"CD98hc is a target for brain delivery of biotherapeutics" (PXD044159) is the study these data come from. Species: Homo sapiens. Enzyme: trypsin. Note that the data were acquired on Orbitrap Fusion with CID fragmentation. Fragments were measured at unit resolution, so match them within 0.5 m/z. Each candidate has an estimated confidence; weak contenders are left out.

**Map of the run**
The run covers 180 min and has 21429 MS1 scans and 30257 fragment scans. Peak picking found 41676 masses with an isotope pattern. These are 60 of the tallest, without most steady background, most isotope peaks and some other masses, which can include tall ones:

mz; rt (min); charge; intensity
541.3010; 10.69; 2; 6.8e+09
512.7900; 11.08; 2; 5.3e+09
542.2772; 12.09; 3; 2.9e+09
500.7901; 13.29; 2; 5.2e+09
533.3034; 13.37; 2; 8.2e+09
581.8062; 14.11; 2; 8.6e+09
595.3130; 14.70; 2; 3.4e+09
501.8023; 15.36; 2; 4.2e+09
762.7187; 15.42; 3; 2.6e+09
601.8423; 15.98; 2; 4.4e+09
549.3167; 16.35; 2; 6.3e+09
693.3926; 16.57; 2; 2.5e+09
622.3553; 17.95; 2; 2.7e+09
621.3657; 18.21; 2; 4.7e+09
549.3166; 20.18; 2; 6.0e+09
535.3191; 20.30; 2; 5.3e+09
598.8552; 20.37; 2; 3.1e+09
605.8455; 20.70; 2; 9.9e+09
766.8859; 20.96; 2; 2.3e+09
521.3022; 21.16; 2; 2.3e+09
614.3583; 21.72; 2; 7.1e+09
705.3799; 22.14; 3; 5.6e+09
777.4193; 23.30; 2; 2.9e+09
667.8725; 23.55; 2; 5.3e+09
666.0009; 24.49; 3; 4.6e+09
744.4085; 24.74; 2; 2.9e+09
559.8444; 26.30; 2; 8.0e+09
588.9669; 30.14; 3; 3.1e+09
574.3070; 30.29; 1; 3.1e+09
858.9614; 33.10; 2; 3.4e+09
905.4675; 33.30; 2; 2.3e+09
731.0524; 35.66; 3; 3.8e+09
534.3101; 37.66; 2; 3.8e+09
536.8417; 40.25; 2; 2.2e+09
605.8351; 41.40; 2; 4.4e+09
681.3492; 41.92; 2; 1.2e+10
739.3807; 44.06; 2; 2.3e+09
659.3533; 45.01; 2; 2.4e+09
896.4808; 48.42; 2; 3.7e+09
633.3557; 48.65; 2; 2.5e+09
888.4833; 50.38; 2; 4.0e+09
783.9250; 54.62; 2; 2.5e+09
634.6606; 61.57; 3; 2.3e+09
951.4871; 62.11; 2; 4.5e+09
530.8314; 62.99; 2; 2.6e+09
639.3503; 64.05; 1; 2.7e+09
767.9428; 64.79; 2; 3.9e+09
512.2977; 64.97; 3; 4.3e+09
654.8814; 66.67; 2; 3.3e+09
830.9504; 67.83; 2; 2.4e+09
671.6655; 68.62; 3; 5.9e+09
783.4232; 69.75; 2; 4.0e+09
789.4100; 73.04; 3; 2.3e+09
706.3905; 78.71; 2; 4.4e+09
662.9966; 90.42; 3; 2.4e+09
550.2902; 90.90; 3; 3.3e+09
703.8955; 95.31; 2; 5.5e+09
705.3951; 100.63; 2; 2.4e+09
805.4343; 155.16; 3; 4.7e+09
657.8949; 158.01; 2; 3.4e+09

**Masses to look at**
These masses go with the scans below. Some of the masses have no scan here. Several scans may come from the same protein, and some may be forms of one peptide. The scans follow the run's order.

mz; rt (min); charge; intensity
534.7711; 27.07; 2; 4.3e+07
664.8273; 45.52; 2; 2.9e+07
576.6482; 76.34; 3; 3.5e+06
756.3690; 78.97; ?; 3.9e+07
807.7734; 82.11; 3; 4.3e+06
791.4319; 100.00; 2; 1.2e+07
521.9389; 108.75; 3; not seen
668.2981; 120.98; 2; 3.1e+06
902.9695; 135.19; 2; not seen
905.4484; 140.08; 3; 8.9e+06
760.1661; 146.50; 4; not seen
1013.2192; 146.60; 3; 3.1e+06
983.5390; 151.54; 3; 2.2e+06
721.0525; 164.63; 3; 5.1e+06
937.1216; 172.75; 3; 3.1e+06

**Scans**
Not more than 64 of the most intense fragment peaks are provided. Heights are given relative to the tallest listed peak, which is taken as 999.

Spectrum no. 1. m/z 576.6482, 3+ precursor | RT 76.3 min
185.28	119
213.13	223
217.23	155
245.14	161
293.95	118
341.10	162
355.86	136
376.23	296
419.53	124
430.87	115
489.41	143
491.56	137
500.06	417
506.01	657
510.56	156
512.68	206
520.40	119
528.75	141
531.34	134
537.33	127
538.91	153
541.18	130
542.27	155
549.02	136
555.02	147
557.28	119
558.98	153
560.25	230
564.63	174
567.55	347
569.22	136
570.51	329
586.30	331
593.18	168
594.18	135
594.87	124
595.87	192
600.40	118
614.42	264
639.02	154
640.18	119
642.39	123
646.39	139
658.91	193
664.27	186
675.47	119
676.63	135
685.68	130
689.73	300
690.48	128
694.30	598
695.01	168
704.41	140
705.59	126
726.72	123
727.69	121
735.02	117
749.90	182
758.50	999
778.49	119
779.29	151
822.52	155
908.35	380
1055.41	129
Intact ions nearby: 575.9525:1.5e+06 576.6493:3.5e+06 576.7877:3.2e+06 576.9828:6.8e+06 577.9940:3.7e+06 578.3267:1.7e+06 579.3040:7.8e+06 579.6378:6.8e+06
Explained peaks: 376.23: y1 +K(tmt); 489.41: y2 +I; 586.30: y3 +P; 512.68: y6++ +WHD; 658.91: y8++ +EY; 694.30: y9++ +A; 758.50: y10++ +Q; 506.01: y10+++; 213.13: b2 +LV; 341.10: b3 +Q; 541.18: b5 +AE; 704.41: b6 +Y; 570.51: parent-H2O+++
Proposed sequence: LVQAEYWHDPIK(tmt)
Certainty: near certain
Source protein: Palmitoyl-protein thioesterase 1 (PPT1, P50897)

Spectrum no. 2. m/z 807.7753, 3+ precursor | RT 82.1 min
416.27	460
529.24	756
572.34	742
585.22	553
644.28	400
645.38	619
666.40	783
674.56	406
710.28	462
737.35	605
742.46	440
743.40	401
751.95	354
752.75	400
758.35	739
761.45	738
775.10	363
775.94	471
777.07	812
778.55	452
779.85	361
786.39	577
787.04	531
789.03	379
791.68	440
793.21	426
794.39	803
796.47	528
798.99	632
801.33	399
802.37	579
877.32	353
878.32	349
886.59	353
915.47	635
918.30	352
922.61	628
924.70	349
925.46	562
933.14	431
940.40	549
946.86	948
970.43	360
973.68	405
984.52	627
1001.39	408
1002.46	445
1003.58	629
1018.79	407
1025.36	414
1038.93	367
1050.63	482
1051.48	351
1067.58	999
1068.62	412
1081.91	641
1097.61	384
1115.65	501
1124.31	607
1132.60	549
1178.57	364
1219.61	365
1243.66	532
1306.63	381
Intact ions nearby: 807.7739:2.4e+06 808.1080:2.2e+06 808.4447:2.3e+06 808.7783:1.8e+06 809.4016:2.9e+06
Explained peaks: 416.27: y3 +QLR; 529.24: y4 +L; 666.40: y5 +H; 794.39: y6 +Q; 922.61: y7 +Q; 1050.63: y8 +Q; 1178.57: y9 +Q; 1306.63: y10 +Q; 710.28: y11++ +L; 925.46: y15++; 572.34: b3 +(tmt)-VQD; 802.37: b5 +TE; 915.47: b6 +I; 1002.46: b7 +S; 1115.65: b8 +L; 1243.66: b9 +Q; 1003.58: b15++; 1067.58: b16++ +Q; 1124.31: b17++ +L; 1051.48: y8 isotope
Proposed sequence: (tmt)-VQDTEISLQQQQQHLQLR
Certainty: near certain
Source protein: Nesprin-2 (SYNE2, Q8WXH0)

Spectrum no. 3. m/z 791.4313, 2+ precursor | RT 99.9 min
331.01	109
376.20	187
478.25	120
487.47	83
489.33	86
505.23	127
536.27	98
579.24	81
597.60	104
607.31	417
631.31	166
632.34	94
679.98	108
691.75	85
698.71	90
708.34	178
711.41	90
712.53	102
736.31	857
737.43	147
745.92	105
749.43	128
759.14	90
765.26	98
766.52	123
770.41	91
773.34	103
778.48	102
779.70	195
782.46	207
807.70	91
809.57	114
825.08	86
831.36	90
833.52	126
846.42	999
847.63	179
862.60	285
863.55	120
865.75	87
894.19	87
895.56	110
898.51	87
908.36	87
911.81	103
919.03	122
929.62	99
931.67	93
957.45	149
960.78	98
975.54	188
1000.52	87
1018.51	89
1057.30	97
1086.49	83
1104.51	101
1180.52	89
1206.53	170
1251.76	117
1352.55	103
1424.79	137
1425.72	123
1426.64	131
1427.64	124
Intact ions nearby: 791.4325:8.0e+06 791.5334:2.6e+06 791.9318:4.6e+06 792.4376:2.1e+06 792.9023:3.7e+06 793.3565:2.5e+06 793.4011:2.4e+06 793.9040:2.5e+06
Explained peaks: 376.20: y1 +K(tmt); 505.23: y2 +E; 749.43: y4 +PF; 846.42: y5 +P; 975.54: y6 +E; 1104.51: y7 +E; 478.25: b2 +(tmt)-TF; 607.31: b3 +E; 736.31: b4 +E; 833.52: b5 +P; 1206.53: b8 +PFE; 957.45: y6-H2O; 1086.49: y7-H2O; 579.24: a3; 708.34: a4; 782.46: parent-H2O++; 737.43: b4 isotope
Proposed sequence: (tmt)-TFEEPPFEK(tmt)
Certainty: near certain
Source protein: Nesprin-2 (SYNE2, Q8WXH0)

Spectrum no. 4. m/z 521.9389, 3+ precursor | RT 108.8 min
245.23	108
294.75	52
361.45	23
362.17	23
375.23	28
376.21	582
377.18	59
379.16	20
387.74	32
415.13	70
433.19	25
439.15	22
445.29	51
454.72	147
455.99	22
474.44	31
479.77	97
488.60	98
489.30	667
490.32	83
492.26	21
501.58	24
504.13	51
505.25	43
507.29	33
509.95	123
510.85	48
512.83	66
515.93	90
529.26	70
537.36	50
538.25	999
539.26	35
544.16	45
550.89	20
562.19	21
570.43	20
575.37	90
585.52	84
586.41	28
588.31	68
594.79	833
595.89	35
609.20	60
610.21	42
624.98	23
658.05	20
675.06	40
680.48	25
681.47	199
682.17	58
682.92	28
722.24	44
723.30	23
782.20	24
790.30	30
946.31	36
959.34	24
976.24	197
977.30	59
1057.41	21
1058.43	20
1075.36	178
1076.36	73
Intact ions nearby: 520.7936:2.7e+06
Explained peaks: 376.21: y1 +K(tmt); 489.30: y2 +L; 245.23: y2++; 588.31: y3 +V; 445.29: y5++ +DW; 575.37: y7++ +EM; 415.13: b4; 544.16: b5 +E; 790.30: b7 +MD; 976.24: b8 +W; 488.60: b8++; 1075.36: b9 +V; 538.25: b9++; 594.79: b10++ +L; 570.43: y3-H2O; 479.77: b8-H2O++; 1057.41: b9-H2O; 515.93: parent-H2O+++; 377.18: y1 isotope; 490.32: y2 isotope; 977.30: b8 isotope; 1076.36: b9 isotope
Proposed sequence: SNNVEMDWVLK(tmt)
Certainty: near certain
Source protein: Heterogeneous nuclear ribonucleoprotein H (HNRNPH1, P31943)

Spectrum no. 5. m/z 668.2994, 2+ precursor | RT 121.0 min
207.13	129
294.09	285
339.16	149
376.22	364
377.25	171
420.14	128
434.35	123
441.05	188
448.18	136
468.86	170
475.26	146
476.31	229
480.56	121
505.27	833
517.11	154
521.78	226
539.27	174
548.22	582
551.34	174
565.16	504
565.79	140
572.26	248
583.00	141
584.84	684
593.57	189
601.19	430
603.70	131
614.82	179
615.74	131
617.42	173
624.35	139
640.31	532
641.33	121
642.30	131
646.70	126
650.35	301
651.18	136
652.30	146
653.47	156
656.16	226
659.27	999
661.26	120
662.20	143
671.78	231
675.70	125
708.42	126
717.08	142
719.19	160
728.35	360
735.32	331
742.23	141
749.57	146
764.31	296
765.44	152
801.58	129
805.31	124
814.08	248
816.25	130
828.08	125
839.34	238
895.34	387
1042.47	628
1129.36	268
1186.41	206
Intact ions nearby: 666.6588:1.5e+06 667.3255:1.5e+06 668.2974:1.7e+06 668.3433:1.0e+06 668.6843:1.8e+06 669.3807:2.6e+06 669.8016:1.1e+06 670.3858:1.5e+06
Explained peaks: 207.13: y2 +GM; 294.09: y3 +S; 441.05: y4 +F; 601.19: y5 +C(cam); 764.31: y6 +Y; 572.26: b3 +(tmt)-DLN; 735.32: b4 +Y; 895.34: b5 +C(cam); 1042.47: b6 +F; 1129.36: b7 +S; 1186.41: b8 +G; 659.27: parent-H2O++; 765.44: y6 isotope
Proposed sequence: (tmt)-DLNYC(cam)FSGM
Certainty: near certain
Source protein: Heterogeneous nuclear ribonucleoprotein H (HNRNPH1, P31943) (or a close relative)

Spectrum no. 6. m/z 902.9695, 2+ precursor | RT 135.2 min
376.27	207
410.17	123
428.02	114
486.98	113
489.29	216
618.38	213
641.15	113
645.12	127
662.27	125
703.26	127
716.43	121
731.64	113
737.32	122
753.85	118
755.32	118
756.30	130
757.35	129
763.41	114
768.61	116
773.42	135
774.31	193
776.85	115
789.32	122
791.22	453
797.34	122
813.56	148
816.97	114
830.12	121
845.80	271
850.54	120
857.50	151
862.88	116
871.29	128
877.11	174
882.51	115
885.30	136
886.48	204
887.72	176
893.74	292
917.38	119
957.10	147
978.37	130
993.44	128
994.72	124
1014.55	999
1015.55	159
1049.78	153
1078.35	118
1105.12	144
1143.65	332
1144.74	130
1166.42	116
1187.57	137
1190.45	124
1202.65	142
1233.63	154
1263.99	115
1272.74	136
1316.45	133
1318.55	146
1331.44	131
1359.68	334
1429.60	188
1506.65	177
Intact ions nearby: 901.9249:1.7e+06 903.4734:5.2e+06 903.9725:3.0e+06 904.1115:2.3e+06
Explained peaks: 376.27: y1 +K(tmt); 489.29: y2 +I; 618.38: y3 +E; 917.38: y5 +WL; 1014.55: y6 +P; 1143.65: y7 +E; 1272.74: y8 +E; 1359.68: y9 +S; 1506.65: y10 +F; 753.85: y10++; 797.34: y11++ +S; 662.27: b6; 791.22: b7 +E; 1187.57: b10 +PWL; 1316.45: b11 +E; 1429.60: b12 +I; 645.12: b6-NH3; 774.31: b7-NH3; 871.29: b8-NH3; 1015.55: y6 isotope; 1144.74: y7 isotope
Proposed sequence: NPSFSEEPWLEIK(tmt)
Certainty: near certain
Source protein: Nesprin-2 (SYNE2, Q8WXH0)

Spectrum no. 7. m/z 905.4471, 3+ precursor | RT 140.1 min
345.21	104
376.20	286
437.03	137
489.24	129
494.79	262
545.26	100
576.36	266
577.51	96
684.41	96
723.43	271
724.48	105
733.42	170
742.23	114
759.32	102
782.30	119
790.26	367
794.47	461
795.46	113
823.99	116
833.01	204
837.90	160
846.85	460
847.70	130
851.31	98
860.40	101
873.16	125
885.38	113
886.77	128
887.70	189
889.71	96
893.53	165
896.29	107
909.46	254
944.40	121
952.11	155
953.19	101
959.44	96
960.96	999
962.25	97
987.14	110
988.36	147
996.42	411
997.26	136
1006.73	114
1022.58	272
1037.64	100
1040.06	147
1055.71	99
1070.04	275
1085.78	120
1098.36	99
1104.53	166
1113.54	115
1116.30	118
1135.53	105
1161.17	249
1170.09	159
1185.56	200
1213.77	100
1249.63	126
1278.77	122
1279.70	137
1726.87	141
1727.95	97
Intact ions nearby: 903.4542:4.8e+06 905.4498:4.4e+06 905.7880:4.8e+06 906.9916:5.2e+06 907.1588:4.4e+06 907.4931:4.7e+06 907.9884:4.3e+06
Explained peaks: 376.20: y1 +K(tmt); 489.24: y2 +I; 576.36: y3 +S; 723.43: y4 +F; 794.47: y5 +A; 909.46: y6 +D; 1022.58: y7 +L; 1135.53: y8 +L; 1249.63: y9 +N; 1726.87: y13; 1085.78: y17++; 1185.56: y19++ +AE; 345.21: b1 +(tmt)-D; 545.26: b3 +AE; 988.36: b7; 494.79: b7++; 733.42: b11++; 790.26: b12++ +N; 846.85: b13++ +L; 960.96: b15++ +LD; 996.42: b16++ +A; 1070.04: b17++ +F; 1113.54: b18++ +S; 1170.09: b19++ +I; 684.41: b4-NH3; 837.90: b13-H2O++; 952.11: b15-H2O++; 1104.53: b18-H2O++; 1161.17: b19-H2O++; 577.51: y3 isotope; 724.48: y4 isotope; 795.46: y5 isotope; 1727.95: y13 isotope
Proposed sequence: (tmt)-DAERGDDTSC(cam)ENLLDAFSIK(tmt)
Certainty: near certain
Source protein: Nesprin-2 (SYNE2, Q8WXH0)

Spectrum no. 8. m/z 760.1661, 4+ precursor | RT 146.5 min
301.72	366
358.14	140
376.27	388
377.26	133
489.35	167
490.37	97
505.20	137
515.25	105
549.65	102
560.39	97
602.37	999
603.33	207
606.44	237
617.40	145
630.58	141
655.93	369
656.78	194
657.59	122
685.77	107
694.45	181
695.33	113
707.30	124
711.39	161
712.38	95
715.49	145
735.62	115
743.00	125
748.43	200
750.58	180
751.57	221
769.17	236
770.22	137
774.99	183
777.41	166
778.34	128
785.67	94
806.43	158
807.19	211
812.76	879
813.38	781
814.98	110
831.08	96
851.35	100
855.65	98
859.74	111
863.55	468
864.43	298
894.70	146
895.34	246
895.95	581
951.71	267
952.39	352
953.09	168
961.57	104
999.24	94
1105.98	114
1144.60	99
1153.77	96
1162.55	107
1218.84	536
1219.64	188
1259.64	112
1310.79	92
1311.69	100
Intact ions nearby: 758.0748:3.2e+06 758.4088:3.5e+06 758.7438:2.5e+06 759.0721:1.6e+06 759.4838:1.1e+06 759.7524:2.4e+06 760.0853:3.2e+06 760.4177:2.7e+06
Explained peaks: 376.27: y1 +K(tmt); 505.20: y2 +E; 602.37: y3 +P; 301.72: y3++; 715.49: y4 +L; 743.00: y12++; 1310.79: b10; 655.93: b10++; 777.41: b12++ +QD; 812.76: b13++ +A; 863.55: b14++ +T; 1218.84: b21++; 711.39: b5-NH3; 952.39: b16-H2O++; 961.57: b16++ or y16-H2O++; 377.26: y1 isotope; 603.33: y3 isotope; 712.38: b5-NH3 isotope
Proposed sequence: (tmt)-NSAPEQELLVQDATPVSNSLLPEK(tmt)
Certainty: very likely
Source protein: Glucose-fructose oxidoreductase domain-containing protein 1 (GFOD1, Q9NXC2)

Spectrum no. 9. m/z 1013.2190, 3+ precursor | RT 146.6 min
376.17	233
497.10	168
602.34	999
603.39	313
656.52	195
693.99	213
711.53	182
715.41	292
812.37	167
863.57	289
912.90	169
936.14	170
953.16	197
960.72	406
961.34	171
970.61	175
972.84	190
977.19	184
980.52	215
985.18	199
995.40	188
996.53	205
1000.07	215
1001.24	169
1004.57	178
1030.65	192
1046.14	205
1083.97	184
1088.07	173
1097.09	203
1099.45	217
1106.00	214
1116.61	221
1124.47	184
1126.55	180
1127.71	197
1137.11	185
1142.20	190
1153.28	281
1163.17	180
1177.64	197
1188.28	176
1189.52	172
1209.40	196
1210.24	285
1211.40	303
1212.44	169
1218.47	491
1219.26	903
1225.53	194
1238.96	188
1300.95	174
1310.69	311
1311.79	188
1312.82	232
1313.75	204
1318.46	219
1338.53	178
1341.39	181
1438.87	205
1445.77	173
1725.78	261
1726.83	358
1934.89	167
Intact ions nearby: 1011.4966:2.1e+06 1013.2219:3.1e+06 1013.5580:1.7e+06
The same neutral mass as scan 8, at another charge and at about the same time. Recurring here: scan 8's b10, b14++, b21++, y1, y3 and y4.
Explained peaks: 376.17: y1 +K(tmt); 602.34: y3 +PE; 715.41: y4 +L; 1116.61: y8; 1312.82: y10 +PV; 970.61: y16++; 1310.69: b10; 1438.87: b11 +Q; 1725.78: b14 +DAT; 863.57: b14++; 1106.00: b19++; 1218.47: b21++ +LL; 1153.28: b20-H2O++; 1211.40: b9 or y20-H2O++; 603.39: y3 isotope; 1311.79: b10 isotope; 1313.75: y10 isotope
Proposed sequence: (tmt)-NSAPEQELLVQDATPVSNSLLPEK(tmt)
Certainty: very likely
Source protein: Glucose-fructose oxidoreductase domain-containing protein 1 (GFOD1, Q9NXC2)

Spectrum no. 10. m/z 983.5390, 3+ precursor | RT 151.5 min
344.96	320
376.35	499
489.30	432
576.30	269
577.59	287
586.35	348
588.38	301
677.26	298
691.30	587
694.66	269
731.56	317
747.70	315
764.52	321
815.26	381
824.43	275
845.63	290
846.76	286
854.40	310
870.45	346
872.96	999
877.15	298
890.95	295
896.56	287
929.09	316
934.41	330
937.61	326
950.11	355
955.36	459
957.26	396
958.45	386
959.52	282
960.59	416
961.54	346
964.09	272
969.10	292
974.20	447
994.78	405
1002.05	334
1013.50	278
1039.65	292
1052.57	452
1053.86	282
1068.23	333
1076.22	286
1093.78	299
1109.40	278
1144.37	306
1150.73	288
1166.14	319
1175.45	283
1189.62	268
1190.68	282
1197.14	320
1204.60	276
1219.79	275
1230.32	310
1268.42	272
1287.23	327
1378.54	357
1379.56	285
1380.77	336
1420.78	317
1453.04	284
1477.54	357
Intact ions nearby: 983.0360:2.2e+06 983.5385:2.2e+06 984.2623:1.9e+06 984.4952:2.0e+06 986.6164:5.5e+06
Explained peaks: 376.35: y1 +K(tmt); 489.30: y2 +I; 731.56: y4 +LE; 845.63: y5 +N; 960.59: y6 +D; 1204.60: y8 +EN(deam); 1420.78: y10 +TD; 872.96: b11++; 937.61: b12++ +E; 1052.57: b14++ +N(deam)D; 1109.40: b15++ +N; 1166.14: b16++ +L; 1287.23: b18++ +EI
Proposed sequence: (tmt)-DLK(tmt)PENLLFTDEN(deam)DNLEIK(tmt)
Certainty: very likely
Source protein: Ribosomal protein S6 kinase alpha-5 (RPS6KA5, O75582)

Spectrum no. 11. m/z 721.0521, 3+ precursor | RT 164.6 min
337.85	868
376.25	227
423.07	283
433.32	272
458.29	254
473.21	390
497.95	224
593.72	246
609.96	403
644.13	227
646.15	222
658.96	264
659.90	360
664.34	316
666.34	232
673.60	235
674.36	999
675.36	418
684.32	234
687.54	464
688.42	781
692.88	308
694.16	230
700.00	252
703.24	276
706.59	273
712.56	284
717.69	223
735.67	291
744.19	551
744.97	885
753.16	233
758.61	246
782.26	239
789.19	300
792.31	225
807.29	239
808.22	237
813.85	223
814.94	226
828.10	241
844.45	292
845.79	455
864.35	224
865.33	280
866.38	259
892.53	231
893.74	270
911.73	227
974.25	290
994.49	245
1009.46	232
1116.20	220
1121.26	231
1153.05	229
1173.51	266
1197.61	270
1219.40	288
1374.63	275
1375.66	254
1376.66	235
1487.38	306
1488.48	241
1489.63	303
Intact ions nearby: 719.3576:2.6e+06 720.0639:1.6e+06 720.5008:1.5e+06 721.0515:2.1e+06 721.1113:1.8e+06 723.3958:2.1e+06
Explained peaks: 376.25: y1 +K(tmt); 433.32: y2 +G; 674.36: y5 +PGS; 337.85: y5++; 844.45: y7 +GL; 974.25: y16++; 473.21: b4; 609.96: b10++; 1374.63: b12 +VG; 687.54: b12++; 893.74: b17++; 744.19: b13++ or b6-H2O; 675.36: y5 isotope; 1375.66: b12 isotope
Proposed sequence: TIEEC(cam)EVILMVGLPGSGK(tmt)
Certainty: very likely
Source protein: Heterogeneous nuclear ribonucleoprotein U-like protein 2 (HNRNPUL2, Q1KMD3)

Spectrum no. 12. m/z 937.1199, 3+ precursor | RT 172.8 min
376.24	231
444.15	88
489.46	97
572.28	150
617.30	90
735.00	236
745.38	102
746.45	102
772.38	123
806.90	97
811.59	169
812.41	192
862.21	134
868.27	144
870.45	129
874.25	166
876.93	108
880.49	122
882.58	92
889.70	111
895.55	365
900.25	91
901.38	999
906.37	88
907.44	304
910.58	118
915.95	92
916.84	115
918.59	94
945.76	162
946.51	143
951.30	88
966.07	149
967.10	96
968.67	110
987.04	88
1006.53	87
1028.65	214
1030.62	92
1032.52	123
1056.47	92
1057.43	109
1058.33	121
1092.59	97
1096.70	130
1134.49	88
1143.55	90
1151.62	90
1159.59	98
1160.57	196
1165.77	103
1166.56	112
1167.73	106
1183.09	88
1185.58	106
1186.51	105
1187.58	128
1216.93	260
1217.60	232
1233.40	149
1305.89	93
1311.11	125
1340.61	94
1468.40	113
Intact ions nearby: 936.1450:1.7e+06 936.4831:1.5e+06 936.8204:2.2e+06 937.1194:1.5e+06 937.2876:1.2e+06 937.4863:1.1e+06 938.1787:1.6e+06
Explained peaks: 900.25: y8; 1340.61: y12; 444.15: b2 +(tmt)-TL; 572.28: b3 +Q; 870.45: b6 +PSN; 735.00: b12++; 1028.65: b17++; 1092.59: b18++ +Q
Proposed sequence: (tmt)-TLQPSNPADSNNPETLFQFSDSVA selected as M+1
Certainty: toss-up
Competing matches: (tmt)-TLQPSNPADSNN(deam)PETLFQFSDSVA - long shot; (tmt)-TLQPSNPADSN(deam)NPETLFQFSDSVA - long shot; (tmt)-TLQPSNPADSNNPETLFQ(deam)FSDSVA - long shot
A deamidated peptide is hard to tell from a heavier isotope of the unmodified one.
Source protein: Ribosomal protein S6 kinase alpha-5 (RPS6KA5, O75582), if the peptide is right

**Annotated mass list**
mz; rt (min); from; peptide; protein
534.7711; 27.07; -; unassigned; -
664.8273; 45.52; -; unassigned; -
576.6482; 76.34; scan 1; LVQAEYWHDPIK(tmt); PPT1
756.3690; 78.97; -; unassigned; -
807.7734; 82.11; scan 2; (tmt)-VQDTEISLQQQQQHLQLR; SYNE2
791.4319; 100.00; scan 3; (tmt)-TFEEPPFEK(tmt); SYNE2
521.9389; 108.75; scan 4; SNNVEMDWVLK(tmt); HNRNPH1
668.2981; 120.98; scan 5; (tmt)-DLNYC(cam)FSGM; HNRNPH1 (or a close relative)
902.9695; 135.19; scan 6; NPSFSEEPWLEIK(tmt); SYNE2
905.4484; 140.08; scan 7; (tmt)-DAERGDDTSC(cam)ENLLDAFSIK(tmt); SYNE2
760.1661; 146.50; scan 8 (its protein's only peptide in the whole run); (tmt)-NSAPEQELLVQDATPVSNSLLPEK(tmt); GFOD1 (rests on one peptide)
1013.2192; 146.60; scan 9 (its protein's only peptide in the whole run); (tmt)-NSAPEQELLVQDATPVSNSLLPEK(tmt); GFOD1 (rests on one peptide)
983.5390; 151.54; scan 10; (tmt)-DLK(tmt)PENLLFTDEN(deam)DNLEIK(tmt); RPS6KA5
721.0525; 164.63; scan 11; TIEEC(cam)EVILMVGLPGSGK(tmt); HNRNPUL2
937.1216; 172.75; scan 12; (tmt)-TLQPSNPADSNNPETLFQFSDSVA selected as M+1 (uncertain); RPS6KA5, if the peptide is right

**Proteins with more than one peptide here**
- Scans 2, 3, 6 and 7: 4 peptides of Nesprin-2 (SYNE2, Q8WXH0). These scans cover residues 1390-1409, 1610-1618, 2215-2227 and 2635-2652 of its 6885 residues.
- Scans 4 and 5: 2 peptides of Heterogeneous nuclear ribonucleoprotein H (HNRNPH1, P31943). These scans cover residues 88-98 and 263-271 of its 449 residues. 1 of the peptides could also come from a close relative.